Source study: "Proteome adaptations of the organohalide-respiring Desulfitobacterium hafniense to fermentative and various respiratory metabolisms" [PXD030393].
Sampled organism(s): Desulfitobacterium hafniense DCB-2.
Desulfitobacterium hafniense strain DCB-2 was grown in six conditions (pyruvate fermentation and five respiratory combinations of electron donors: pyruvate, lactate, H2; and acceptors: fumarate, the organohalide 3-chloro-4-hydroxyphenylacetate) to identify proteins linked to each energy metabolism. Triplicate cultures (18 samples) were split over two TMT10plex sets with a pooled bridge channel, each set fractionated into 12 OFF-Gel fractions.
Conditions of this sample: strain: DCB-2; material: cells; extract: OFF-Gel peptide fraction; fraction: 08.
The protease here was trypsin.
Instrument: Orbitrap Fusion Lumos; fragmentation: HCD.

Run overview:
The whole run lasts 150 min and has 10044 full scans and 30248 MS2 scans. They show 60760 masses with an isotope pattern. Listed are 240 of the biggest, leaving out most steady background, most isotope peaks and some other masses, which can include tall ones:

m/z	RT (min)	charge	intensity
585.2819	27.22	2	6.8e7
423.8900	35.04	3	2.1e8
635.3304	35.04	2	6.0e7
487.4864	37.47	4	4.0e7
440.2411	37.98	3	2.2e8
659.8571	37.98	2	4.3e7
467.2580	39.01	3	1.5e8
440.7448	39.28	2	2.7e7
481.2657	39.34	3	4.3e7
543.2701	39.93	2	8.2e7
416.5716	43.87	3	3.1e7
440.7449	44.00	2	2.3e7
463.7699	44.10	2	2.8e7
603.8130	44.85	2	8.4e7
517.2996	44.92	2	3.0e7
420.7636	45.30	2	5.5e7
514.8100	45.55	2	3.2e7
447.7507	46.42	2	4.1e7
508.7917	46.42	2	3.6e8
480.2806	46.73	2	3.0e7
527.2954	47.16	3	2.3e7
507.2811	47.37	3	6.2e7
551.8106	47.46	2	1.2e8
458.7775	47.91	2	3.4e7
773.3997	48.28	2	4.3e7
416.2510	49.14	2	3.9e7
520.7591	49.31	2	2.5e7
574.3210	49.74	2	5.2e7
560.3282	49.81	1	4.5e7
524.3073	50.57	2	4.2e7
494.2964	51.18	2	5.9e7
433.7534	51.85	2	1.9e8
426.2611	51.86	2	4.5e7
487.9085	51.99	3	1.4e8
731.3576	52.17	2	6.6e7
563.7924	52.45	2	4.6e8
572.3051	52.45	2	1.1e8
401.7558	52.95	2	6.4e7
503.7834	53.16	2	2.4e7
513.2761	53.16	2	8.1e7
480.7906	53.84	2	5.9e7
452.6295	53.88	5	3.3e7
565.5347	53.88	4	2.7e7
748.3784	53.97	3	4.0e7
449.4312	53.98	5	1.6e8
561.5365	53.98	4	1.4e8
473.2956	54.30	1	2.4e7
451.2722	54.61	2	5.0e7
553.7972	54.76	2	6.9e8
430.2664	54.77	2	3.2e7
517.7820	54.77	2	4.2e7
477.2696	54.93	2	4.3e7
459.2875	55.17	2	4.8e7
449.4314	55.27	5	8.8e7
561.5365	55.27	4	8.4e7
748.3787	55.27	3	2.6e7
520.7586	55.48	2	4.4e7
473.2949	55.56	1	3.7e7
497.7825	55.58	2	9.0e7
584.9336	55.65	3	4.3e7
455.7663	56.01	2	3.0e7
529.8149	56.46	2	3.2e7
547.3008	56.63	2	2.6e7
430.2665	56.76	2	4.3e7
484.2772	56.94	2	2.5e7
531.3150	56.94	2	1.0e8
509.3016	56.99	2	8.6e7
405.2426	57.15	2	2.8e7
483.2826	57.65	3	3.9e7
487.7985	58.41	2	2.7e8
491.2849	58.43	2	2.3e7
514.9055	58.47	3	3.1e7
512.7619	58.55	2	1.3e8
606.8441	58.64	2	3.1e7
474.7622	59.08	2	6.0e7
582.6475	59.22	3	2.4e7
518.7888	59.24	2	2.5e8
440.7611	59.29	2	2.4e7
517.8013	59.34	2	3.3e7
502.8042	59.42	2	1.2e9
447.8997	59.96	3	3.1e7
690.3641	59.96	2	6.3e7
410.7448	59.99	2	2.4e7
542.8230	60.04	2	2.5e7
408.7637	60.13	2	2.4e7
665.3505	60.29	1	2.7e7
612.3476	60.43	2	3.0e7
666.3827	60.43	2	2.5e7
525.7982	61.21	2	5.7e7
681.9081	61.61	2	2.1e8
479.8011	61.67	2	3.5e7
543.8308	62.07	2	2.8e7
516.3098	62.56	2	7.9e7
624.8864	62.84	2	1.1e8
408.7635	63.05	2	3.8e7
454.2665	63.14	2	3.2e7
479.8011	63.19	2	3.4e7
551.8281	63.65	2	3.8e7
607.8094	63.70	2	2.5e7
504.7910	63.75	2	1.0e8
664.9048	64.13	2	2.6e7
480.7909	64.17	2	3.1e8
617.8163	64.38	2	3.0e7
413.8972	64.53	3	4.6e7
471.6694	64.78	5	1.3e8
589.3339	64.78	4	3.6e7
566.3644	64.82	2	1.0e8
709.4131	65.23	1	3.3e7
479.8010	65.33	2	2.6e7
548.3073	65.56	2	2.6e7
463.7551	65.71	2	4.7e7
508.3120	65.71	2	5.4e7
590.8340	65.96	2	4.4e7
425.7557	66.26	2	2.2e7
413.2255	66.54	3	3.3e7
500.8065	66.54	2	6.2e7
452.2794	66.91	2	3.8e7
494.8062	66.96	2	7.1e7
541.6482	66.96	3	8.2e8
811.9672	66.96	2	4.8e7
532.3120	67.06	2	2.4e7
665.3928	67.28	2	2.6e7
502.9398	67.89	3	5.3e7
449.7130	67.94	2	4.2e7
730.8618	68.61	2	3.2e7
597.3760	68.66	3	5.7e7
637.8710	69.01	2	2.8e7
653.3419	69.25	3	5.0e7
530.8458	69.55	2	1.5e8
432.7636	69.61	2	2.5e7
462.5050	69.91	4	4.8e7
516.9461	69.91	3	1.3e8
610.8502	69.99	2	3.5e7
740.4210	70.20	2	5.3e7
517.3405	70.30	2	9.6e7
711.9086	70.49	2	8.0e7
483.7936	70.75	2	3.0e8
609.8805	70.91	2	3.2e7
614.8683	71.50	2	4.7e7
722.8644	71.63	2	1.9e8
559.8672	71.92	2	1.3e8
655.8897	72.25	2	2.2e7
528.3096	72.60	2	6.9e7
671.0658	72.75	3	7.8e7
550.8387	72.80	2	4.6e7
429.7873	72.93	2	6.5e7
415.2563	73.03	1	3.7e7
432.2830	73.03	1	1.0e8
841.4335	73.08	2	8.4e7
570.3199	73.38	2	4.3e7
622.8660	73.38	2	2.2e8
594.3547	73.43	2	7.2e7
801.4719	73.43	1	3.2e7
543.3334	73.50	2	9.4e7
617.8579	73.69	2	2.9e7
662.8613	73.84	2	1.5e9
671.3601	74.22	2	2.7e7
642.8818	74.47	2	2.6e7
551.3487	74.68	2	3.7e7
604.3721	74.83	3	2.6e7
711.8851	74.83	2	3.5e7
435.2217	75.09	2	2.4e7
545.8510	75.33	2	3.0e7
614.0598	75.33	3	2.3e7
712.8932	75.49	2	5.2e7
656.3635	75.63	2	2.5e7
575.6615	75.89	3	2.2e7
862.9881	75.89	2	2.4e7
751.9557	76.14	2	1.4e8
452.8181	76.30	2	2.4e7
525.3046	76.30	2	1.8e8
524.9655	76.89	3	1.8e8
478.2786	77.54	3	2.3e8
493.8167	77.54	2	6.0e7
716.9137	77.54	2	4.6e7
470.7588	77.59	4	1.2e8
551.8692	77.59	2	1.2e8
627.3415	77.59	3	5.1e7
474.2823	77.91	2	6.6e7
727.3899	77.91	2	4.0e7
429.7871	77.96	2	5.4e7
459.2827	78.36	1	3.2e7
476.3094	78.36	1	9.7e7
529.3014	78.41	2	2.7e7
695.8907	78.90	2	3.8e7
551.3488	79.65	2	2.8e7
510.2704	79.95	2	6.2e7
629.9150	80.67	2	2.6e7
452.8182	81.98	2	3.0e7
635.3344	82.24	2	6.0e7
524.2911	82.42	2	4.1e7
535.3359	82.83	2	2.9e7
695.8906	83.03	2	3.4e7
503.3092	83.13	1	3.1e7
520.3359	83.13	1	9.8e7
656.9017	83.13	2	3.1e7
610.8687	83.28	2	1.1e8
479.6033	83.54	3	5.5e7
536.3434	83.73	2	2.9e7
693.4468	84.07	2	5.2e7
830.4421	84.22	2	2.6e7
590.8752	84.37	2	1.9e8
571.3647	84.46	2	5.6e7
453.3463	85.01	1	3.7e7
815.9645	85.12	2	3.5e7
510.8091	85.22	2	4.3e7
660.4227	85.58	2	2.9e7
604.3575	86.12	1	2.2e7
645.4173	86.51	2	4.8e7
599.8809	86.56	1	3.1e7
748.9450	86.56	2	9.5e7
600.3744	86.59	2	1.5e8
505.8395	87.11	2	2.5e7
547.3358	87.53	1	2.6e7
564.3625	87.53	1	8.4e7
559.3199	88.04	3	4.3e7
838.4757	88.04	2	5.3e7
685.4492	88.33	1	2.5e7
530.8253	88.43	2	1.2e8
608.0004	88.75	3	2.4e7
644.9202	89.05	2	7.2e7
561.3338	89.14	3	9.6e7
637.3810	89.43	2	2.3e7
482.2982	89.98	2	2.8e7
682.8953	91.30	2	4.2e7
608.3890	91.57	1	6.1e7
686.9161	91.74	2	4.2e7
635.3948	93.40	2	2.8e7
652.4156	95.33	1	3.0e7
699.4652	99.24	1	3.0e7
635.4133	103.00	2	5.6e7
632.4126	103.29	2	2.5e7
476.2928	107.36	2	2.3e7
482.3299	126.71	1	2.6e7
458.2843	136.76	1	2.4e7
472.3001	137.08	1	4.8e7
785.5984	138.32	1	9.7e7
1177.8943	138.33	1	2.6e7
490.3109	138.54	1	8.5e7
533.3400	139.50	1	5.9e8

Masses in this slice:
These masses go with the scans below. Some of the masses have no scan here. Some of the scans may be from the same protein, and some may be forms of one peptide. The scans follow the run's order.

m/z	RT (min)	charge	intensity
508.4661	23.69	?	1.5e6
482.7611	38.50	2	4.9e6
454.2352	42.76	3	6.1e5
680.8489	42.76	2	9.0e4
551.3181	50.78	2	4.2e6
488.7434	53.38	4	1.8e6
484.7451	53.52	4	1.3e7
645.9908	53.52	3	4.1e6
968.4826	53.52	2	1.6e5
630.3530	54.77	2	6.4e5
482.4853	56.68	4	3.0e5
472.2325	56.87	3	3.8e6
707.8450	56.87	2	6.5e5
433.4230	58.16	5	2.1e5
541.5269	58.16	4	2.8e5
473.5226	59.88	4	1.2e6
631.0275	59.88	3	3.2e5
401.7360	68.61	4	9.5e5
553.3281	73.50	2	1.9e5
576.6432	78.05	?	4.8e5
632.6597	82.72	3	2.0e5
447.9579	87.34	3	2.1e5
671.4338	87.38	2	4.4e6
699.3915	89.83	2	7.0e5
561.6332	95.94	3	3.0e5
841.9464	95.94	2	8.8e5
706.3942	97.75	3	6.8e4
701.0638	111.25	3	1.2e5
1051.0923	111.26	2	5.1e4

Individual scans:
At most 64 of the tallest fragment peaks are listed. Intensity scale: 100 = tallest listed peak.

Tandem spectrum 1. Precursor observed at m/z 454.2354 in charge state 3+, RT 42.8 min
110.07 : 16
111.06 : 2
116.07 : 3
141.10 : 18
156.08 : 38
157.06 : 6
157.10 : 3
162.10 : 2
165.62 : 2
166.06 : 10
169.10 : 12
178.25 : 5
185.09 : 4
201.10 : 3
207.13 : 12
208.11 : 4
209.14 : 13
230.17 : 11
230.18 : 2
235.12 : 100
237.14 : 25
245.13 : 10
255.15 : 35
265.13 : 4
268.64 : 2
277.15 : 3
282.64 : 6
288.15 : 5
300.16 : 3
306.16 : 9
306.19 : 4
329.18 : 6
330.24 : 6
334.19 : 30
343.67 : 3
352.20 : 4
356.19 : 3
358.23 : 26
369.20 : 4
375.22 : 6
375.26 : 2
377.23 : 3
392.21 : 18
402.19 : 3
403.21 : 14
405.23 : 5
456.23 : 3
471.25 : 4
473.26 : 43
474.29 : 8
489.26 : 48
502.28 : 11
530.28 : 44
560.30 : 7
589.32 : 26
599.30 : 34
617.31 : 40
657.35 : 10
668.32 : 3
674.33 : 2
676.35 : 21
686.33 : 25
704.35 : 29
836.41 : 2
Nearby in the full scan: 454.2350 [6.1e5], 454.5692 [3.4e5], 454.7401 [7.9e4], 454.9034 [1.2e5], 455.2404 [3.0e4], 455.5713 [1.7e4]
Peak assignments: 156.08 y1 +H, 255.15 y2 +V, 392.21 y3 +H, 489.26 y4 +P, 245.13 y4 2+, 560.30 y5 +A, 657.35 y6 +P, 329.18 y6 2+, 358.23 b1 +[+229.1629]-Q, 473.26 b2 +D, 530.28 b3 +G, 617.31 b4 +S, 704.35 b5 +S, 237.14 y2-H2O, 471.25 y4-H2O, 456.23 b2-NH3, 599.30 b4-H2O, 686.33 b5-H2O, 330.24 a1, 502.28 a3, 589.32 a4, 676.35 a5, 141.10 int PA-CO, 157.10 int SP-CO, 169.10 int PA, 185.09 int SP, 207.13 int PH-CO, 235.12 int PH, 306.16 int APH, 334.19 int PHV, 403.21 int PAPH, 405.23 int APHV, 110.07 H immonium, 230.17 cleaved tag
Best match: [+229.1629]-QDGSSPAPHVH
Match confidence: firm

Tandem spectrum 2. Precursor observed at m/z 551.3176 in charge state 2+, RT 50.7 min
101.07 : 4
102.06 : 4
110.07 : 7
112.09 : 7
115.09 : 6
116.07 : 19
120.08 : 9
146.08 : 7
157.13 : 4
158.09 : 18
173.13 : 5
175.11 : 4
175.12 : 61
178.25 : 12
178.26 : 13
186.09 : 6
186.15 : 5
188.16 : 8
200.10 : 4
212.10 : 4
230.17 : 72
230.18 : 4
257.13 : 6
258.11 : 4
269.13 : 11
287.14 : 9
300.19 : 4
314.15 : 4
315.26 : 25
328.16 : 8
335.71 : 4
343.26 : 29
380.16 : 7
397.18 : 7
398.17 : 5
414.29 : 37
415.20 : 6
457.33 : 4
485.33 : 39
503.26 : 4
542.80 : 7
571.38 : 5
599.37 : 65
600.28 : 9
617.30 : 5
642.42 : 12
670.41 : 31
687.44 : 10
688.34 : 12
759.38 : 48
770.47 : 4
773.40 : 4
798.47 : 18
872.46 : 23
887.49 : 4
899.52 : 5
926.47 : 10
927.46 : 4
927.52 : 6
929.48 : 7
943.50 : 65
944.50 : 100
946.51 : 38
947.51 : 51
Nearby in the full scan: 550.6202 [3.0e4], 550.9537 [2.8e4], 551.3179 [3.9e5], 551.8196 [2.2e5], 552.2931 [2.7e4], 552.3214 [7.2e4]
Peak assignments: 175.12 y1 +R, 503.26 y4 +AQE, 617.30 y5 +N, 688.34 y6 +A, 759.38 y7 +A, 343.26 b1 +[+229.1629]-L, 414.29 b2 +A, 485.33 b3 +A, 599.37 b4 +N, 670.41 b5 +A, 798.47 b6 +Q, 927.52 b7 +E, 158.09 y1-NH3, 287.14 y2-NH3, 415.20 y3-NH3, 600.28 y5-NH3, 315.26 a1, 457.33 a3, 571.38 a4, 642.42 a5, 770.47 a6, 899.52 a7, 542.80 parent-NH3 2+, 186.09 int AN, 200.10 int AQ, 257.13 int AAN, 258.11 int QE, 314.15 int NAQ, 328.16 int AANA, 101.07 Q immonium, 102.06 E immonium, 112.09 R-NH3 immonium, 230.17 cleaved tag
Best match: [+229.1629]-LAANAQER
Match confidence: firm

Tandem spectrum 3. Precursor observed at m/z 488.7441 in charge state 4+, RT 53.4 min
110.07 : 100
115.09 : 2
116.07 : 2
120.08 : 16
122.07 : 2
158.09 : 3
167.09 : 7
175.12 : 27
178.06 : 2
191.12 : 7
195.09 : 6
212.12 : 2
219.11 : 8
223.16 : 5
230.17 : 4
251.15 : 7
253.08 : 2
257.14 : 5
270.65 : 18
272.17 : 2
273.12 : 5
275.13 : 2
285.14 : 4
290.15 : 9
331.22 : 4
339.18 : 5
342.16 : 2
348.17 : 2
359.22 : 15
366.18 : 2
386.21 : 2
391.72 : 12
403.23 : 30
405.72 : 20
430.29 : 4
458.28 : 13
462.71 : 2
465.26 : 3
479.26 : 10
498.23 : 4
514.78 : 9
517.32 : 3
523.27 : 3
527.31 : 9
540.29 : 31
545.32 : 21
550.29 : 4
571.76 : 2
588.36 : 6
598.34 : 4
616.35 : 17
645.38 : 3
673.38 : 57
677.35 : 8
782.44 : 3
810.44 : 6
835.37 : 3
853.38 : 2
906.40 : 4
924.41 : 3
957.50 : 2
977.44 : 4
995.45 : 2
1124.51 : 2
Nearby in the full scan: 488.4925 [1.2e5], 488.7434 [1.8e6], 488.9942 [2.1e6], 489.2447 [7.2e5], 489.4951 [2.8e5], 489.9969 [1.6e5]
Peak assignments: 175.12 y1 +R, 290.15 y2 +D, 403.23 y3 +L, 540.29 y4 +H, 270.65 y4 2+, 853.38 y6 +C[+57.0215]H[+15.9949], 924.41 y7 +A, 462.71 y7 2+, 995.45 y8 +A, 498.23 y8 2+, 571.76 y9 2+ +F, 359.22 b1 +[+229.1629]-E, 458.28 b2 +V, 545.32 b3 +S, 616.35 b4 +A, 673.38 b5 +G, 810.44 b6 +H, 405.72 b6 2+, 957.50 b7 +F, 479.26 b7 2+, 514.78 b8 2+ +A, 550.29 b9 2+ +A, 158.09 y1-NH3, 273.12 y2-NH3, 386.21 y3-NH3, 523.27 y4-NH3, 835.37 y6-H2O, 906.40 y7-H2O, 977.44 y8-H2O, 1124.51 y9-H2O, 527.31 b3-H2O, 598.34 b4-H2O, 331.22 a1, 430.29 a2, 517.32 a3, 588.36 a4, 645.38 a5, 782.44 a6, 167.09 int GH-CO, 191.12 int FA-CO, 195.09 int GH, 219.11 int FA, 223.16 int HL-CO, 251.15 int HL, 257.14 int HF-CO, 285.14 int HF, 342.16 int GHF, 366.18 int HLD, 110.07 H immonium, 120.08 F immonium, 230.17 cleaved tag
Best match: [+229.1629]-EVSAGHFAAC[+57.0215]H[+15.9949]HLDR
Match confidence: fair

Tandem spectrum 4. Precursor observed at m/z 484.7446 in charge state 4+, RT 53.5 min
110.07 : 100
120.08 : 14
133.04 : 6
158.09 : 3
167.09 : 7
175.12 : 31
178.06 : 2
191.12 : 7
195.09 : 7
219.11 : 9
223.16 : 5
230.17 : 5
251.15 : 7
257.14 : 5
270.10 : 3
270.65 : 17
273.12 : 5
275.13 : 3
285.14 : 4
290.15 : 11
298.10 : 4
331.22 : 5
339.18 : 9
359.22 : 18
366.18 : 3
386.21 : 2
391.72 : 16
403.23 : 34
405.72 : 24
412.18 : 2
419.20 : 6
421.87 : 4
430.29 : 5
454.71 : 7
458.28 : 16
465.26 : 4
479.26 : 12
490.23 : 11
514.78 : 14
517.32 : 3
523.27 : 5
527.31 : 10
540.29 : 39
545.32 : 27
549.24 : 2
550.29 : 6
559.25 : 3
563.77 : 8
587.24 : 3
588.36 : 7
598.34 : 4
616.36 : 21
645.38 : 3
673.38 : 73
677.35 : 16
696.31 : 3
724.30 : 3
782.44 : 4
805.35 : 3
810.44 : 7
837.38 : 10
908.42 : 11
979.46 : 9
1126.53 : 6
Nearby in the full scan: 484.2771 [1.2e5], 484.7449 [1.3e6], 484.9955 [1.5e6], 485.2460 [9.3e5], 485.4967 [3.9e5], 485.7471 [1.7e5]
Peak assignments: 175.12 y1 +R, 290.15 y2 +D, 403.23 y3 +L, 540.29 y4 +H, 270.65 y4 2+, 677.35 y5 +H, 339.18 y5 2+, 837.38 y6 +C[+57.0215], 419.20 y6 2+, 908.42 y7 +A, 454.71 y7 2+, 979.46 y8 +A, 490.23 y8 2+, 1126.53 y9 +F, 563.77 y9 2+, 421.87 y10 3+ +H, 359.22 b1 +[+229.1629]-E, 458.28 b2 +V, 545.32 b3 +S, 616.36 b4 +A, 673.38 b5 +G, 810.44 b6 +H, 405.72 b6 2+, 479.26 b7 2+ +F, 514.78 b8 2+ +A, 550.29 b9 2+ +A, 158.09 y1-NH3, 273.12 y2-NH3, 386.21 y3-NH3, 523.27 y4-NH3, 527.31 b3-H2O, 598.34 b4-H2O, 331.22 a1, 430.29 a2, 517.32 a3, 588.36 a4, 645.38 a5, 782.44 a6, 167.09 int GH-CO, 191.12 int FA-CO, 195.09 int GH, 219.11 int FA, 223.16 int HL-CO, 251.15 int HL, 257.14 int HF-CO, 270.10 int C[+57.0215]H-CO, 275.13 int HH, 285.14 int HF, 298.10 int C[+57.0215]H, 366.18 int HLD, 110.07 H immonium, 120.08 F immonium, 133.04 C(cam) immonium, 230.17 cleaved tag
Best match: [+229.1629]-EVSAGHFAAC[+57.0215]HHLDR
Match confidence: firm

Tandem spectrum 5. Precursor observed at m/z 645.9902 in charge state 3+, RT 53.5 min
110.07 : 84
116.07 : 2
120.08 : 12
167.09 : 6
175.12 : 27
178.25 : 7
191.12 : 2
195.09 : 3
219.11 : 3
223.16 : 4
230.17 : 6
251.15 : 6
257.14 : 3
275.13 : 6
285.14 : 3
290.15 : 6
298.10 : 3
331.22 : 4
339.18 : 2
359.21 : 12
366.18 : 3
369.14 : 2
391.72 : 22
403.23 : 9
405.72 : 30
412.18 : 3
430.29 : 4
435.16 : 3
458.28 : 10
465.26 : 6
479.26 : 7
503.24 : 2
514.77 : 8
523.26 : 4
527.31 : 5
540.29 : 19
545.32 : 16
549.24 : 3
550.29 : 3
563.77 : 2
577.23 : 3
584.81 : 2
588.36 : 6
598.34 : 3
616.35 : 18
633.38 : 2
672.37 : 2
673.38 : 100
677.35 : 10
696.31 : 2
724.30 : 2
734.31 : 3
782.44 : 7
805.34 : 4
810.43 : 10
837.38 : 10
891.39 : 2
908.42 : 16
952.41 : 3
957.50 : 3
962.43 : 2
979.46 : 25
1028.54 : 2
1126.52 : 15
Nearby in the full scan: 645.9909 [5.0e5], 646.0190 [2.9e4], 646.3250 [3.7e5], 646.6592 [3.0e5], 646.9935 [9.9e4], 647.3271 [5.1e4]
Same neutral mass as scan 4, at another charge and at about the same time. Shared peaks include scan 4's y4, y5, y5 2+, y6, y7, y8, y9 and y9 2+.
Peak assignments: 175.12 y1 +R, 290.15 y2 +D, 403.23 y3 +L, 540.29 y4 +H, 677.35 y5 +H, 339.18 y5 2+, 837.38 y6 +C[+57.0215], 908.42 y7 +A, 979.46 y8 +A, 1126.52 y9 +F, 563.77 y9 2+, 359.21 b1 +[+229.1629]-E, 458.28 b2 +V, 545.32 b3 +S, 616.35 b4 +A, 673.38 b5 +G, 810.43 b6 +H, 405.72 b6 2+, 957.50 b7 +F, 479.26 b7 2+, 1028.54 b8 +A, 514.77 b8 2+, 550.29 b9 2+ +A, 523.26 y4-NH3, 891.39 y7-NH3, 962.43 y8-NH3, 527.31 b3-H2O, 598.34 b4-H2O, 331.22 a1, 430.29 a2, 588.36 a4, 782.44 a6, 167.09 int GH-CO, 191.12 int FA-CO, 195.09 int GH, 219.11 int FA, 223.16 int HL-CO, 251.15 int HL, 257.14 int HF-CO, 275.13 int HH, 285.14 int HF, 298.10 int C[+57.0215]H, 366.18 int HLD, 369.14 int AC[+57.0215]H, 435.16 int C[+57.0215]HH, 503.24 int HHLD, 110.07 H immonium, 120.08 F immonium, 230.17 cleaved tag
Best match: [+229.1629]-EVSAGHFAAC[+57.0215]HHLDR
Match confidence: firm

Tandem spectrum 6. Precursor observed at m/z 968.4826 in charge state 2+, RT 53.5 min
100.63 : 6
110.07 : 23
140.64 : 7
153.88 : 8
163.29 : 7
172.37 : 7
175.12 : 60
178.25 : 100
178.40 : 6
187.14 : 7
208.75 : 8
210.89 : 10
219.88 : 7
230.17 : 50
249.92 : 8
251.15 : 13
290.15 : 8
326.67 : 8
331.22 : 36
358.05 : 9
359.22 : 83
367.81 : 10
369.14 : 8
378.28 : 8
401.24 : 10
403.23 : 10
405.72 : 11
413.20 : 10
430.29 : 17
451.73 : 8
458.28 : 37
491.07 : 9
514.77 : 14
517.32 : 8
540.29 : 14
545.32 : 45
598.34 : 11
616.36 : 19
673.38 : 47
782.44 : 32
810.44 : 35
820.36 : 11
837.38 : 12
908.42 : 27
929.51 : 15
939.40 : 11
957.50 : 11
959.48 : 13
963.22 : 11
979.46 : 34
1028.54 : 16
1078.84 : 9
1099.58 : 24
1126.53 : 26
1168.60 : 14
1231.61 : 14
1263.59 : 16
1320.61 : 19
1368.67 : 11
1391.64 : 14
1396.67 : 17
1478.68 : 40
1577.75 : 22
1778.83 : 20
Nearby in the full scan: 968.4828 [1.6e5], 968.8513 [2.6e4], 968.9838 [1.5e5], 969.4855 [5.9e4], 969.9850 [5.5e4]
Same neutral mass as scan 4, in a different charge state and at about the same time. The peaks in common include that scan's y1, y2, y3, y4, y6, y7, y8 and y9.
Peak assignments: 175.12 y1 +R, 290.15 y2 +D, 403.23 y3 +L, 540.29 y4 +H, 837.38 y6 +C[+57.0215]H, 908.42 y7 +A, 979.46 y8 +A, 1126.53 y9 +F, 1263.59 y10 +H, 1320.61 y11 +G, 1391.64 y12 +A, 1478.68 y13 +S, 1577.75 y14 +V, 359.22 b1 +[+229.1629]-E, 458.28 b2 +V, 545.32 b3 +S, 616.36 b4 +A, 673.38 b5 +G, 810.44 b6 +H, 957.50 b7 +F, 1028.54 b8 +A, 514.77 b8 2+, 1099.58 b9 +A, 1396.67 b11 +C[+57.0215]H, 820.36 y6-NH3, 598.34 b4-H2O, 331.22 a1, 430.29 a2, 517.32 a3, 782.44 a6, 929.51 a7, 1368.67 a11, 959.48 parent-H2O 2+, 251.15 int HL, 369.14 int AC[+57.0215]H, 413.20 int AGHF, 110.07 H immonium, 230.17 cleaved tag
Best match: [+229.1629]-EVSAGHFAAC[+57.0215]HHLDR
Match confidence: firm

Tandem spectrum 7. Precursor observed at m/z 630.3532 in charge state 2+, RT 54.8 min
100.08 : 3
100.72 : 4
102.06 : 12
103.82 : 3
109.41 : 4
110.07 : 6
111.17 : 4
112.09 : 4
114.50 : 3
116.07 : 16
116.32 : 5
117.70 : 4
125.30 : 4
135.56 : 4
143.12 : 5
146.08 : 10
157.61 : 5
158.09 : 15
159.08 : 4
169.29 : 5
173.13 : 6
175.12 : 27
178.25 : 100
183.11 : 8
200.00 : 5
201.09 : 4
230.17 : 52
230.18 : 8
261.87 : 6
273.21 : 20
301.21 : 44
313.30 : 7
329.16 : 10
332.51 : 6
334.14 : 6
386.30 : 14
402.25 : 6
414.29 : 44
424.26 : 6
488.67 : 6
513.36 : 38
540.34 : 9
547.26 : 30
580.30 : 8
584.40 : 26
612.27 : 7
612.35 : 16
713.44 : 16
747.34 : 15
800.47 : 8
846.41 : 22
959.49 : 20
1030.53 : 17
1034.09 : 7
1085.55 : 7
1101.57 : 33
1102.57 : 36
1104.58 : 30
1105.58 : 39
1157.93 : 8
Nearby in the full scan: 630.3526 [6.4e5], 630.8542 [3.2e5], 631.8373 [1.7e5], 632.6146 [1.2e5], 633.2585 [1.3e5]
Peak assignments: 175.12 y1 +R, 547.26 y5, 747.34 y7 +AE, 846.41 y8 +V, 959.49 y9 +I, 301.21 b1 +[+229.1629]-A, 414.29 b2 +I, 513.36 b3 +V, 584.40 b4 +A, 713.44 b5 +E, 800.47 b6 +S, 158.09 y1-NH3, 329.16 y3-NH3, 273.21 a1, 386.30 a2, 102.06 E immonium, 112.09 R-NH3 immonium, 230.17 cleaved tag
Best match: [+229.1629]-AIVAESNNGR
Match confidence: firm

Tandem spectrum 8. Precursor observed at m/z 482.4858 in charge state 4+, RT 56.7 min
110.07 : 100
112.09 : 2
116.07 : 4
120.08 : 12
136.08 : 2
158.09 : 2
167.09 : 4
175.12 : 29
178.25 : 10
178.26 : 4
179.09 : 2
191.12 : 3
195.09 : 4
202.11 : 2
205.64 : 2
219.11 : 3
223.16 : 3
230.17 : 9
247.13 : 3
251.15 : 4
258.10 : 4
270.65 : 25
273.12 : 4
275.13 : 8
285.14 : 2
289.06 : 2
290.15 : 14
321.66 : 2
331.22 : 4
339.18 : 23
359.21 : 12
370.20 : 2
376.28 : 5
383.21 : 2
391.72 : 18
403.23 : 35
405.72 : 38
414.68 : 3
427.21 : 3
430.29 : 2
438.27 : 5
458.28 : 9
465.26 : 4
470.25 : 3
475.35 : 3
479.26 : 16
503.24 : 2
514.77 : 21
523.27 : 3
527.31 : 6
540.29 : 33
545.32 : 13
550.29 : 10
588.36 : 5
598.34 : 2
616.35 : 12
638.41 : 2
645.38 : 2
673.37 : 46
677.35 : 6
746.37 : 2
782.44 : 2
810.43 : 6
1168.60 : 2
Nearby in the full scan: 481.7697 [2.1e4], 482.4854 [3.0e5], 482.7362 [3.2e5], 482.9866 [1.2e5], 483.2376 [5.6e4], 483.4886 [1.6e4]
Compared with scan 5, this peptide measures about 9.03 Da lighter. Shared peaks include that scan's b8 2+, b9 2+, y1, y2, y3, y4, y5 and y5 2+.
Peak assignments: 175.12 y1 +R, 290.15 y2 +D, 403.23 y3 +L, 540.29 y4 +H, 270.65 y4 2+, 677.35 y5 +H, 339.18 y5 2+, 414.68 y6 2+ +C[+47.9847], 359.21 b1 +[+229.1629]-E, 458.28 b2 +V, 545.32 b3 +S, 616.35 b4 +A, 673.37 b5 +G, 810.43 b6 +H, 405.72 b6 2+, 479.26 b7 2+ +F, 514.77 b8 2+ +A, 550.29 b9 2+ +A, 158.09 y1-NH3, 273.12 y2-NH3, 523.27 y4-NH3, 527.31 b3-H2O, 598.34 b4-H2O, 470.25 b7-H2O 2+, 331.22 a1, 430.29 a2, 588.36 a4, 645.38 a5, 782.44 a6, 167.09 int GH-CO, 191.12 int FA-CO, 195.09 int GH, 219.11 int FA, 223.16 int HL-CO, 247.13 int HH-CO, 251.15 int HL, 275.13 int HH, 285.14 int HF, 289.06 int C[+47.9847]H, 427.21 int HFAA, 503.24 int HHLD, 110.07 H immonium, 112.09 R-NH3 immonium, 120.08 F immonium, 230.17 cleaved tag
Best match: [+229.1629]-EVSAGHFAAC[+47.9847]HHLDR
Match confidence: good

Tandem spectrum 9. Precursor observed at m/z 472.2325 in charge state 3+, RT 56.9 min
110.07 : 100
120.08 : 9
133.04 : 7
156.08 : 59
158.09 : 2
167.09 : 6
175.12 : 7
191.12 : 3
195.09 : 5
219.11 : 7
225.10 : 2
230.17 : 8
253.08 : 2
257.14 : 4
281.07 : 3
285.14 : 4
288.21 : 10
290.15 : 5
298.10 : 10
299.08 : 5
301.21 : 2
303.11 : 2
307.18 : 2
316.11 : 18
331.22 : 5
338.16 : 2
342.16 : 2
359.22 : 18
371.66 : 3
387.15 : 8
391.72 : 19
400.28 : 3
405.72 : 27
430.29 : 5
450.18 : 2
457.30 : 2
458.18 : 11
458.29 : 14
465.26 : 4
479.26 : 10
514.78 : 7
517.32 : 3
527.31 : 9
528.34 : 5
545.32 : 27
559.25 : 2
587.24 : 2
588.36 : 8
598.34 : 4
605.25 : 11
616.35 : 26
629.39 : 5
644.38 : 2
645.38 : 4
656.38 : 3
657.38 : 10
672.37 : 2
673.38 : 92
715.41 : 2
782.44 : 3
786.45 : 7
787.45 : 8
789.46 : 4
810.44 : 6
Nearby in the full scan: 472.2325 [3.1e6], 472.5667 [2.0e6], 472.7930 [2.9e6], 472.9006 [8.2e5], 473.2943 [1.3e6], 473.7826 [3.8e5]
Relative to scan 5, this peptide measures about 521.27 Da lighter. Shared peaks include scan 5's b2, b3, b4, b5, b6, b6 2+, b7 2+ and b8 2+. Moved by the same mass: that scan's y5 to 156.08 (y1 here), y6 to 316.11 (y2 here), y7 to 387.15 (y3 here), y8 to 458.18 (y4 here), y9 to 605.25 (y5 here).
Peak assignments: 156.08 y1 +H, 316.11 y2 +C[+57.0215], 387.15 y3 +A, 458.18 y4 +A, 605.25 y5 +F, 371.66 y6 2+ +H, 359.22 b1 +[+229.1629]-E, 458.29 b2 +V, 545.32 b3 +S, 616.35 b4 +A, 673.38 b5 +G, 810.44 b6 +H, 405.72 b6 2+, 479.26 b7 2+ +F, 514.78 b8 2+ +A, 298.10 y2-H2O, 527.31 b3-H2O, 598.34 b4-H2O, 331.22 a1, 430.29 a2, 517.32 a3, 588.36 a4, 645.38 a5, 782.44 a6, 167.09 int GH-CO, 191.12 int FA-CO, 195.09 int GH, 219.11 int FA, 257.14 int HF-CO, 285.14 int HF, 290.15 int FAA, 303.11 int AAC[+57.0215], 342.16 int GHF, 450.18 int FAAC[+57.0215], 110.07 H immonium, 120.08 F immonium, 133.04 C(cam) immonium, 230.17 cleaved tag
Best match: [+229.1629]-EVSAGHFAAC[+57.0215]H
Match confidence: firm

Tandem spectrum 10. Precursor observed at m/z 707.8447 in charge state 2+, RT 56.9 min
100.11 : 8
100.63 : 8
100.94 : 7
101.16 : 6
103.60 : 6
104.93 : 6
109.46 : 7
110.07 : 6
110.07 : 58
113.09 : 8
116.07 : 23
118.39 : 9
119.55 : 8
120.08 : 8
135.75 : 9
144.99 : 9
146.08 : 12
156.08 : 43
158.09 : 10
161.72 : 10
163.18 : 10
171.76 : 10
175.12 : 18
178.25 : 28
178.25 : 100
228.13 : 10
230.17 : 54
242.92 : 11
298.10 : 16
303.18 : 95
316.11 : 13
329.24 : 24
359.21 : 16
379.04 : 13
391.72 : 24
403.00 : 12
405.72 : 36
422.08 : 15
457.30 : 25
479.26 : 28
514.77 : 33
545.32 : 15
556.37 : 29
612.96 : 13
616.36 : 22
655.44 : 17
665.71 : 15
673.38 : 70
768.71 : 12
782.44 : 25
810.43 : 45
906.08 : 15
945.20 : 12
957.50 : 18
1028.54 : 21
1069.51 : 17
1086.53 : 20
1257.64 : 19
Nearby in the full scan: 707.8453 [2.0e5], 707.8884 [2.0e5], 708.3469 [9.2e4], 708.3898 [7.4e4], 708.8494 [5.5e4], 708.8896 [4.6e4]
The same neutral mass as scan 9, at another charge and at about the same time. Shared peaks include that scan's b4, b5, b6, b6 2+, b7 2+, b8 2+, y1 and y2.
Peak assignments: 156.08 y1 +H, 316.11 y2 +C[+57.0215], 359.21 b1 +[+229.1629]-E, 545.32 b3 +VS, 616.36 b4 +A, 673.38 b5 +G, 810.43 b6 +H, 405.72 b6 2+, 957.50 b7 +F, 479.26 b7 2+, 1028.54 b8 +A, 514.77 b8 2+, 298.10 y2-H2O, 782.44 a6, 110.07 H immonium, 120.08 F immonium, 230.17 cleaved tag
Best match: [+229.1629]-EVSAGHFAAC[+57.0215]H
Match confidence: firm

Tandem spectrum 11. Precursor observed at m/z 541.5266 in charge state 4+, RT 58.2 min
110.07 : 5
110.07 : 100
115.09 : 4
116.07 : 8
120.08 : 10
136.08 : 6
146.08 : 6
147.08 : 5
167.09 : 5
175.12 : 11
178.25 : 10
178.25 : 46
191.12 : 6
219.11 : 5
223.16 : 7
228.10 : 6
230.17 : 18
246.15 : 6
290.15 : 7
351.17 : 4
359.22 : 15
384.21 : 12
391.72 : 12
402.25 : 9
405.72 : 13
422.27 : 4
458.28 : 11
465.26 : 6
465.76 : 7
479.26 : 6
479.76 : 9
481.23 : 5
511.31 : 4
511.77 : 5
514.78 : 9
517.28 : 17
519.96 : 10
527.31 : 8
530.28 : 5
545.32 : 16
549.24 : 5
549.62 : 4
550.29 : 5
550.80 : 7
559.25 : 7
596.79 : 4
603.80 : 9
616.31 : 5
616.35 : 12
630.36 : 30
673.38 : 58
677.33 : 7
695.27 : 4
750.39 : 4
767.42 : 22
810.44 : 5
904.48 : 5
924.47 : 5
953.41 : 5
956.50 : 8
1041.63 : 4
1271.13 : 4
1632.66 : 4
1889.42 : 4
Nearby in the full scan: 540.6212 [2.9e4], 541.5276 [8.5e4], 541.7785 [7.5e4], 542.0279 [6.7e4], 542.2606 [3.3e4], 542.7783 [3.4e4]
Compared with scan 6, the neutral mass is about 227.13 Da heavier. Recurring here: scan 6's b1, b2, b3, b4, b5, b6 and b8 2+. Shifted by that mass: scan 6's y1 to 402.25 (y3 here), y2 to 517.28 (y4 here), y3 to 630.36 (y5 here), y4 to 767.42 (y6 here).
Peak assignments: 147.08 y1 +Q, 246.15 y2 +V, 402.25 y3 +R, 517.28 y4 +D, 630.36 y5 +L, 767.42 y6 +H, 384.21 y6 2+, 904.48 y7 +H, 603.80 y10 2+ +AAC[+57.0215], 677.33 y11 2+ +F, 359.22 b1 +[+229.1629]-E, 458.28 b2 +V, 545.32 b3 +S, 616.35 b4 +A, 673.38 b5 +G, 810.44 b6 +H, 405.72 b6 2+, 479.26 b7 2+ +F, 514.78 b8 2+ +A, 550.29 b9 2+ +A, 750.39 y6-NH3, 527.31 b3-H2O, 191.12 int FA-CO, 219.11 int FA, 290.15 int FAA, 110.07 H immonium, 120.08 F immonium, 230.17 cleaved tag
Best match: [+229.1629]-EVSAGHFAAC[+57.0215]HHLDRVQ
Match confidence: firm

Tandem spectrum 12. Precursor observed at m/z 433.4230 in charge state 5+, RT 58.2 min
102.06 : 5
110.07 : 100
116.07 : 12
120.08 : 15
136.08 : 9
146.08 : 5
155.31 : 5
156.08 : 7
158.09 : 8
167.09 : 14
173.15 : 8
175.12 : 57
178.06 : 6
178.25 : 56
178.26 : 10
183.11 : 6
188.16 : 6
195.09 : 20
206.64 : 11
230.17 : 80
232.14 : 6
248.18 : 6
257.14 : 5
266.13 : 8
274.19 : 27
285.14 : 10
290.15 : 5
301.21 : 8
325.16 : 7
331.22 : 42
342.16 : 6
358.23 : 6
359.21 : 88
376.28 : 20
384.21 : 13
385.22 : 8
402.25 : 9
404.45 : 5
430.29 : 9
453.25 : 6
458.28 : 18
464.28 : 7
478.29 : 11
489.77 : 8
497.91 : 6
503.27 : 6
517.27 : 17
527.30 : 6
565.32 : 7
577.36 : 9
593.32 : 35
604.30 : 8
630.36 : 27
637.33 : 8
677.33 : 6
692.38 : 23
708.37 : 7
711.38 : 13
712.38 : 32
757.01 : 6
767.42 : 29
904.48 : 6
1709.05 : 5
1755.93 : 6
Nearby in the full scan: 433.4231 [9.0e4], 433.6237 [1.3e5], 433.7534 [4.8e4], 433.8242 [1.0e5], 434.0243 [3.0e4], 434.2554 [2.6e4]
Same neutral mass as scan 11, in a different charge state and at about the same time. Shared peaks include scan 11's b2, y3, y4, y5, y6, y6 2+, y7 and y11 2+.
Peak assignments: 402.25 y3 +RVQ, 517.27 y4 +D, 630.36 y5 +L, 767.42 y6 +H, 384.21 y6 2+, 904.48 y7 +H, 677.33 y11 2+, 359.21 b1 +[+229.1629]-E, 458.28 b2 +V, 385.22 y3-NH3, 527.30 b3-H2O, 331.22 a1, 430.29 a2, 266.13 int AGH, 290.15 int FAA, 342.16 int GHF, 102.06 E immonium, 110.07 H immonium, 120.08 F immonium, 230.17 cleaved tag
Best match: [+229.1629]-EVSAGHFAAC[+57.0215]HHLDRVQ
Match confidence: firm

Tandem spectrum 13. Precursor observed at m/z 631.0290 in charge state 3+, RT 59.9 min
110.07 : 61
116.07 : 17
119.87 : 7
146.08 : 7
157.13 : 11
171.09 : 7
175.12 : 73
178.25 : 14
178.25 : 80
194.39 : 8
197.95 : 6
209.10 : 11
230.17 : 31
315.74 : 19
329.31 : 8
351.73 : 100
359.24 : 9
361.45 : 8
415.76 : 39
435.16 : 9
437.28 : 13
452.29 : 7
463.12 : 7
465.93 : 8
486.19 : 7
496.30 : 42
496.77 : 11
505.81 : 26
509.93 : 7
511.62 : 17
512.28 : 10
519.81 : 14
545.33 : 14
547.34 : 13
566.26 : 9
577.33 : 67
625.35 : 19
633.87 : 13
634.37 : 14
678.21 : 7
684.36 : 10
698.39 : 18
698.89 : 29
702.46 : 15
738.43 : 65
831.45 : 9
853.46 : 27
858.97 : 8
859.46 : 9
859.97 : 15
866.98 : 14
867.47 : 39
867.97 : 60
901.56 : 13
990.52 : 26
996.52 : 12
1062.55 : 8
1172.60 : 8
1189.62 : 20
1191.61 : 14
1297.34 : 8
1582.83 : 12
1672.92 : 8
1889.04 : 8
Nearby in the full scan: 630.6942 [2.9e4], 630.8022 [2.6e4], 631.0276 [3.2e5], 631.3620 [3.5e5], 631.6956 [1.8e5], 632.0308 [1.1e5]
Peak assignments: 175.12 y1 +R, 359.24 y3 +AL, 496.30 y4 +H, 625.35 y5 +E, 738.43 y6 +L, 853.46 y7 +D, 990.52 y8 +H, 1189.62 y10 +QA, 702.46 b2 +[+229.1629]-K[+229.1629]D, 351.73 b2 2+, 415.76 b3 2+ +Q, 901.56 b4 +A, 519.81 b5 2+ +H, 577.33 b6 2+ +D, 633.87 b7 2+ +L, 698.39 b8 2+ +E, 858.97 b11 2+ +HAL, 1172.60 y10-NH3, 209.10 int AH, 110.07 H immonium, 230.17 cleaved tag, 634.37 b7 2+ 13C, 698.89 b8 2+ 13C
Best match: [+229.1629]-K[+229.1629]DQAHDLEHALR
Match confidence: firm

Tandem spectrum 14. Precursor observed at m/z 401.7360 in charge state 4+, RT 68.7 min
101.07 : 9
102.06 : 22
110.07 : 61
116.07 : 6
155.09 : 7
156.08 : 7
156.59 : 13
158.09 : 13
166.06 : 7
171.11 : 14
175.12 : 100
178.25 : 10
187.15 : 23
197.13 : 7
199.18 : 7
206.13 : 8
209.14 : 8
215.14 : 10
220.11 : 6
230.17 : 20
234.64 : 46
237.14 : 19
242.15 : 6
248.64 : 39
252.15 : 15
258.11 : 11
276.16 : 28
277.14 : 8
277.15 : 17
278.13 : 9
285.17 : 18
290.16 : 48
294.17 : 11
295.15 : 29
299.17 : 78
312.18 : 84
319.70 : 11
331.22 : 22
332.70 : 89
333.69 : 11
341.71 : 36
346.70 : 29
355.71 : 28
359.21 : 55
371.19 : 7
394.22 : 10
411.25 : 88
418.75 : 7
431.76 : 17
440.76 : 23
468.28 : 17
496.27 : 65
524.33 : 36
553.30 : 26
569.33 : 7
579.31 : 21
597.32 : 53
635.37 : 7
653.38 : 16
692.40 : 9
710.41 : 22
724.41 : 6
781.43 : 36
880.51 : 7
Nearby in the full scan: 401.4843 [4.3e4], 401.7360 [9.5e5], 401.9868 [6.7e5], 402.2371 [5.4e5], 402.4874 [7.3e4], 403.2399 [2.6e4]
Peak assignments: 175.12 y1 +R, 312.18 y2 +H, 156.59 y2 2+, 411.25 y3 +V, 206.13 y3 2+, 524.33 y4 +I, 653.38 y5 +E, 724.41 y6 +A, 781.43 y7 +G, 359.21 b1 +[+229.1629]-E, 496.27 b2 +H, 248.64 b2 2+, 597.32 b3 +T, 299.17 b3 2+, 710.41 b4 +L, 355.71 b4 2+, 880.51 b6 +LG, 440.76 b6 2+, 158.09 y1-NH3, 294.17 y2-H2O, 295.15 y2-NH3, 394.22 y3-NH3, 635.37 y5-H2O, 579.31 b3-H2O, 290.16 b3-H2O 2+, 692.40 b4-H2O, 346.70 b4-H2O 2+, 431.76 b6-H2O 2+, 331.22 a1, 468.28 a2, 569.33 a3, 171.11 int LG, 187.15 int TL-CO, 197.13 int TL-H2O, 209.14 int VH-CO, 215.14 int TL, 237.14 int VH, 242.15 int LGA, 258.11 int GAE, 371.19 int LGAE, 102.06 E immonium, 110.07 H immonium, 230.17 cleaved tag
Best match: [+229.1629]-EHTLLGAEIVHR
Match confidence: firm

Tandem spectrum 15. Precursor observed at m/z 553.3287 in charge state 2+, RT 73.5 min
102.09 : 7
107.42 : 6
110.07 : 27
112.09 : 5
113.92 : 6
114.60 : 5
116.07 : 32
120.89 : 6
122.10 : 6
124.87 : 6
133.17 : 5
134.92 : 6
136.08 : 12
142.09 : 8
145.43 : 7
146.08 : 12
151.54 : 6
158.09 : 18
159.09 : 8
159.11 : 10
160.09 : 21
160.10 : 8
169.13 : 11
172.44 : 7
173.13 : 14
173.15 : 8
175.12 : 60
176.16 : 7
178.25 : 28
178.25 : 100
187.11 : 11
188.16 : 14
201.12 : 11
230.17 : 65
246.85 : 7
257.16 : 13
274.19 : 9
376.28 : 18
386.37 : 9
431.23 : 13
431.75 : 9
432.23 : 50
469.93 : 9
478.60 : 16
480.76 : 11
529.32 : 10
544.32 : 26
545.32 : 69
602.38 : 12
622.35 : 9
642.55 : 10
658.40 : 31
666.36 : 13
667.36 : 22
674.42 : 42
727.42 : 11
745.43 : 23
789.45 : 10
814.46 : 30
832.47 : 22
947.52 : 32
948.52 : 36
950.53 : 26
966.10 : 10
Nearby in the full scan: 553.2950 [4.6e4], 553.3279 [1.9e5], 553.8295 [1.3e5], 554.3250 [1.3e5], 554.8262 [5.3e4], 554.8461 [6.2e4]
Peak assignments: 175.12 y1 +R, 274.19 y2 +V, 674.42 y6, 789.45 y7 +D, 432.23 b2 +[+229.1629]-SD, 545.32 b3 +L, 658.40 b4 +I, 745.43 b5 +S, 832.47 b6 +S, 158.09 y1-NH3, 257.16 y2-NH3, 431.23 y4-NH3, 727.42 b5-H2O, 814.46 b6-H2O, 544.32 parent-H2O 2+, 112.09 R-NH3 immonium, 230.17 cleaved tag
Best match: [+229.1629]-SDLISSVR
Match confidence: firm

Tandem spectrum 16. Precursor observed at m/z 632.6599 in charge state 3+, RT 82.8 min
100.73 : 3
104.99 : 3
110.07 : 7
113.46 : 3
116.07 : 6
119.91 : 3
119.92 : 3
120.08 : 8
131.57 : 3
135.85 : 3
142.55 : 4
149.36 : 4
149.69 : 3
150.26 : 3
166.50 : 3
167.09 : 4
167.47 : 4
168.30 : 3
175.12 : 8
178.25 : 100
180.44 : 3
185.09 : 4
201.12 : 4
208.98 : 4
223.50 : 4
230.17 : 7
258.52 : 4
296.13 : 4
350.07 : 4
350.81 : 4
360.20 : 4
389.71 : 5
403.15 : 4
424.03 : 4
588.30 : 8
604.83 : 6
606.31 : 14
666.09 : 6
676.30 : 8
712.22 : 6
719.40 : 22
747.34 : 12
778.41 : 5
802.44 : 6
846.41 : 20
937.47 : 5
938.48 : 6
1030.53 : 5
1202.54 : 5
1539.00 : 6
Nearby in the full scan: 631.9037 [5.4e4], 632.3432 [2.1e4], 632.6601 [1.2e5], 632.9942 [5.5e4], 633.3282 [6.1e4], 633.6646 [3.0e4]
Relative to scan 7, the neutral mass is about 636.27 Da heavier. The peaks in common include that scan's y1, y7 and y8. Shifted by that mass: scan 7's b1 to 937.47 (b7 here).
Peak assignments: 175.12 y1 +R, 676.30 y6, 747.34 y7 +A, 846.41 y8 +V, 1030.53 y10 +AI, 606.31 b4, 719.40 b5 +L, 937.47 b7 +M[+15.9949]A, 588.30 b4-H2O, 802.44 b6-CH4SO, 230.17 cleaved tag
Best match: [+229.1629]-M[+15.9949]GATLM[+15.9949]AIVAESNNGR
Match confidence: firm

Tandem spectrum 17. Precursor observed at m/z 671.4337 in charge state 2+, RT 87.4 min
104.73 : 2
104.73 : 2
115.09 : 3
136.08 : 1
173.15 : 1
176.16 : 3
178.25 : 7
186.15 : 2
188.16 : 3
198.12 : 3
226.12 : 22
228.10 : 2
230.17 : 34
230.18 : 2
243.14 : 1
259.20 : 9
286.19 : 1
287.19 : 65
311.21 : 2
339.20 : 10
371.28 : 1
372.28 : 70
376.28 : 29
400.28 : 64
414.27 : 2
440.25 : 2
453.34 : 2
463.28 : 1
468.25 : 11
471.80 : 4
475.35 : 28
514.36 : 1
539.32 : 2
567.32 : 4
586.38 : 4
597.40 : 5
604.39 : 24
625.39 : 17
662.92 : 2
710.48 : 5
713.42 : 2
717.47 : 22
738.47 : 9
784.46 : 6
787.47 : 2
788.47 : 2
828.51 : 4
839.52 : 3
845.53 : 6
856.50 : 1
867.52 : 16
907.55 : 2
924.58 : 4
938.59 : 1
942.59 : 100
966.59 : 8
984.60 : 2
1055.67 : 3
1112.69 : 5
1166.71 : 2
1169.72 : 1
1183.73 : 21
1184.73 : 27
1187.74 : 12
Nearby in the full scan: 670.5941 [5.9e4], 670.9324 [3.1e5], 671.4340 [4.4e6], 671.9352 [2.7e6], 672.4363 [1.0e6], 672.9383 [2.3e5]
Peak assignments: 376.28 y1 +K[+229.1629], 475.35 y2 +V, 604.39 y3 +E, 717.47 y4 +I, 845.53 y5 +Q, 942.59 y6 +P, 471.80 y6 2+, 1055.67 y7 +I, 287.19 b1 +[+229.1629]-G, 400.28 b2 +I, 625.39 b4 +PQ, 738.47 b5 +I, 867.52 b6 +E, 966.59 b7 +V, 586.38 y3-H2O, 828.51 y5-NH3, 414.27 y5-H2O 2+, 924.58 y6-H2O, 463.28 y6-NH3 2+, 259.20 a1, 372.28 a2, 597.40 a4, 710.48 a5, 839.52 a6, 938.59 a7, 662.92 parent-NH3 2+, 198.12 int PQ-CO, 226.12 int PQ, 243.14 int IE, 339.20 int IPQ, 468.25 int PQIE, 567.32 int PQIEV, 230.17 cleaved tag
Best match: [+229.1629]-GIPQIEVK[+229.1629]
Match confidence: firm

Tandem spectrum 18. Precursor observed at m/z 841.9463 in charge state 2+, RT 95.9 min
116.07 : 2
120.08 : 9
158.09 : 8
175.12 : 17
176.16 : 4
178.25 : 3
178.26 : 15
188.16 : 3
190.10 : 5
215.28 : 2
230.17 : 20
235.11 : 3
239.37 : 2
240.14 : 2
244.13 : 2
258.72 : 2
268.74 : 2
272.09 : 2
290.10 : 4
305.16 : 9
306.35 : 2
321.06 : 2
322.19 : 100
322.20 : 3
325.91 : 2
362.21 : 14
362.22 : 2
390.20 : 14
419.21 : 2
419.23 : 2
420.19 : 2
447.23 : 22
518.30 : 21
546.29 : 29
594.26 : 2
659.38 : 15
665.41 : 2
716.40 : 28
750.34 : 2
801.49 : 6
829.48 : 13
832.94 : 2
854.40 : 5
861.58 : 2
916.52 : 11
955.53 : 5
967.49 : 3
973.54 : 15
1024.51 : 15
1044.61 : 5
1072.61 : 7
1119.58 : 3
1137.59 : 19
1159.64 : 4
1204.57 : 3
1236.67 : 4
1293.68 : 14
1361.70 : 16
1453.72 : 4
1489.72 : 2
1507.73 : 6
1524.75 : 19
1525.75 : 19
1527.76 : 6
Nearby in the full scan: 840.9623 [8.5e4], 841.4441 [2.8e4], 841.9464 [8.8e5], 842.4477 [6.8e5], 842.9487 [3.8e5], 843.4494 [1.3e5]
Peak assignments: 175.12 y1 +R, 322.19 y2 +F, 854.40 y8, 967.49 y9 +L, 1024.51 y10 +G, 1137.59 y11 +L, 1236.67 y12 +V, 1293.68 y13 +G, 390.20 b1 +[+229.1629]-C[+57.0215], 447.23 b2 +G, 546.29 b3 +V, 659.38 b4 +L, 716.40 b5 +G, 829.48 b6 +L, 916.52 b7 +S, 973.54 b8 +G, 1072.61 b9 +V, 1159.64 b10 +S, 1361.70 b12 +SD, 158.09 y1-NH3, 305.16 y2-NH3, 419.21 y3-H2O, 420.19 y3-NH3, 594.26 y5-NH3, 750.34 y7-NH3, 1119.58 y11-H2O, 955.53 b8-H2O, 362.21 a1, 419.23 a2, 518.30 a3, 801.49 a6, 1044.61 a9, 832.94 parent-H2O 2+, 244.13 int SGV, 272.09 int SSD-H2O, 290.10 int SSD, 120.08 F immonium, 230.17 cleaved tag
Best match: [+229.1629]-C[+57.0215]GVLGLSGVSSDFR
Match confidence: firm

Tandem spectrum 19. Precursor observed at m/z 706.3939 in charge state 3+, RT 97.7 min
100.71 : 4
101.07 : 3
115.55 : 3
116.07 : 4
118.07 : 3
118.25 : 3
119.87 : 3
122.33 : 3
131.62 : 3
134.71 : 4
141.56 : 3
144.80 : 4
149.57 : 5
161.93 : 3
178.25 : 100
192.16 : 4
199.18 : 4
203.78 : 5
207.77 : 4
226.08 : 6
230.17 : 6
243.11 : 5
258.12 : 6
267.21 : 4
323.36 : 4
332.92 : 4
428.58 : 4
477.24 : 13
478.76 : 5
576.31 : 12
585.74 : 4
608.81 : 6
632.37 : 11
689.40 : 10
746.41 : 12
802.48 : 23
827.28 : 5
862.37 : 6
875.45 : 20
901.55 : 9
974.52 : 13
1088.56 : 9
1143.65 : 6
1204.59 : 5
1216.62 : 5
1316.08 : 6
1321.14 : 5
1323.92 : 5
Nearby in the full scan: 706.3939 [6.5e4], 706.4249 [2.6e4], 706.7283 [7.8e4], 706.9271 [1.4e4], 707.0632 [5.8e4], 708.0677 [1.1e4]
Peak assignments: 477.24 y5, 576.31 y6 +V, 689.40 y7 +L, 802.48 y8 +I, 901.55 y9 +V, 1143.65 y11 +NQ, 632.37 b3 +[+229.1629]-LSW[+15.9949], 746.41 b4 +N, 875.45 b5 +E, 974.52 b6 +V, 1088.56 b7 +N, 1216.62 b8 +Q, 101.07 Q immonium, 230.17 cleaved tag
Best match: [+229.1629]-LSW[+15.9949]NEVNQVILVGGSTR
Match confidence: fair

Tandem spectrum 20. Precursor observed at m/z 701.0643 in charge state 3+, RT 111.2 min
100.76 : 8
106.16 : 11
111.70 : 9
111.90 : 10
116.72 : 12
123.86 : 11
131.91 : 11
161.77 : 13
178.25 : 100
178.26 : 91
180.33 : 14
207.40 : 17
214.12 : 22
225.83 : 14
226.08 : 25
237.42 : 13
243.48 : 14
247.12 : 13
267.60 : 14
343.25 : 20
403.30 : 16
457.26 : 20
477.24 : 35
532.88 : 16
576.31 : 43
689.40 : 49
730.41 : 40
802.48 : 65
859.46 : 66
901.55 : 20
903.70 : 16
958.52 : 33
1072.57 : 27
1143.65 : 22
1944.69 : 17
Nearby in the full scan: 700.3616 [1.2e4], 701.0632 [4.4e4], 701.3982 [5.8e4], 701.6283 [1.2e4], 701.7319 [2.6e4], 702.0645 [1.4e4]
Peak assignments: 477.24 y5, 576.31 y6 +V, 689.40 y7 +L, 802.48 y8 +I, 901.55 y9 +V, 1143.65 y11 +NQ, 343.25 b1 +[+229.1629]-L, 730.41 b4 +SWN, 859.46 b5 +E, 958.52 b6 +V, 1072.57 b7 +N, 214.12 int VN
Best match: [+229.1629]-LSWNEVNQVILVGGSTR
Match confidence: firm

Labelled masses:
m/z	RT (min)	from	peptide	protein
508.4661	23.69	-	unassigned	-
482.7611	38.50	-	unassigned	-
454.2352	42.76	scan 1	[+229.1629]-QDGSSPAPHVH	Carboxymuconolactone decarboxylase (B8FPI6)
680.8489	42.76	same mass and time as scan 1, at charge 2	[+229.1629]-QDGSSPAPHVH	Carboxymuconolactone decarboxylase (B8FPI6)
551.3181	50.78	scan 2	[+229.1629]-LAANAQER	Oligopeptide/dipeptide ABC transporter, ATPase subunit (B8FZX9)
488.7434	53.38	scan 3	[+229.1629]-EVSAGHFAAC[+57.0215]H[+15.9949]HLDR (uncertain)	Oligopeptide/dipeptide ABC transporter, ATPase subunit (B8FZX9), if the peptide is right
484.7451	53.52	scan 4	[+229.1629]-EVSAGHFAAC[+57.0215]HHLDR	Oligopeptide/dipeptide ABC transporter, ATPase subunit (B8FZX9)
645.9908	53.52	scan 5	[+229.1629]-EVSAGHFAAC[+57.0215]HHLDR	Oligopeptide/dipeptide ABC transporter, ATPase subunit (B8FZX9)
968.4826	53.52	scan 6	[+229.1629]-EVSAGHFAAC[+57.0215]HHLDR	Oligopeptide/dipeptide ABC transporter, ATPase subunit (B8FZX9)
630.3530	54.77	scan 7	[+229.1629]-AIVAESNNGR	DUF1156 domain-containing protein (B8FV57)
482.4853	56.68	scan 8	[+229.1629]-EVSAGHFAAC[+47.9847]HHLDR	Oligopeptide/dipeptide ABC transporter, ATPase subunit (B8FZX9)
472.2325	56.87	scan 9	[+229.1629]-EVSAGHFAAC[+57.0215]H	Oligopeptide/dipeptide ABC transporter, ATPase subunit (B8FZX9)
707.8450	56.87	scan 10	[+229.1629]-EVSAGHFAAC[+57.0215]H	Oligopeptide/dipeptide ABC transporter, ATPase subunit (B8FZX9)
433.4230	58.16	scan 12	[+229.1629]-EVSAGHFAAC[+57.0215]HHLDRVQ	Oligopeptide/dipeptide ABC transporter, ATPase subunit (B8FZX9)
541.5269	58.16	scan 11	[+229.1629]-EVSAGHFAAC[+57.0215]HHLDRVQ	Oligopeptide/dipeptide ABC transporter, ATPase subunit (B8FZX9)
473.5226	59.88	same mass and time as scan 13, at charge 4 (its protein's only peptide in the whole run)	[+229.1629]-K[+229.1629]DQAHDLEHALR	Metal dependent phosphohydrolase (B8G007) (rests on one peptide)
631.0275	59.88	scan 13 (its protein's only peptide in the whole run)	[+229.1629]-K[+229.1629]DQAHDLEHALR	Metal dependent phosphohydrolase (B8G007) (rests on one peptide)
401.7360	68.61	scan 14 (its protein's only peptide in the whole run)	[+229.1629]-EHTLLGAEIVHR	Metal dependent phosphohydrolase (B8FVJ5) (rests on one peptide)
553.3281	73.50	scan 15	[+229.1629]-SDLISSVR	DUF1156 domain-containing protein (B8FV57)
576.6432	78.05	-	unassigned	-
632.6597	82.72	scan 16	[+229.1629]-M[+15.9949]GATLM[+15.9949]AIVAESNNGR	DUF1156 domain-containing protein (B8FV57)
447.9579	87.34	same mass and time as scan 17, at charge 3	[+229.1629]-GIPQIEVK[+229.1629]	dnaK
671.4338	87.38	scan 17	[+229.1629]-GIPQIEVK[+229.1629]	dnaK
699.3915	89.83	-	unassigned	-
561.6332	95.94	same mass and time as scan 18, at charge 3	[+229.1629]-C[+57.0215]GVLGLSGVSSDFR	ackA
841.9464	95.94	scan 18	[+229.1629]-C[+57.0215]GVLGLSGVSSDFR	ackA
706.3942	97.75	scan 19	[+229.1629]-LSW[+15.9949]NEVNQVILVGGSTR (uncertain)	dnaK, if the peptide is right
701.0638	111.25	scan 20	[+229.1629]-LSWNEVNQVILVGGSTR	dnaK
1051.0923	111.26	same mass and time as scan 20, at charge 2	[+229.1629]-LSWNEVNQVILVGGSTR	dnaK

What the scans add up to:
- Scans 2, 4, 5, 6, 8, 9, 10, 11 and 12: 4 peptides of Oligopeptide/dipeptide ABC transporter, ATPase subunit (Dhaf_3017, B8FZX9). These scans cover residues 123-130 and 310-326 of its 326 residues. Scan 3 may belong here too.
- Scans 7, 15 and 16: 3 peptides of DUF1156 domain-containing protein (Dhaf_0638, B8FV57). These scans cover residues 315-330 and 389-396 of its 906 residues.
- Scans 17 and 20: 2 peptides of Chaperone protein DnaK (dnaK, B8FUN4). These scans cover residues 300-316 and 439-446 of its 614 residues. Scan 19 may belong here too.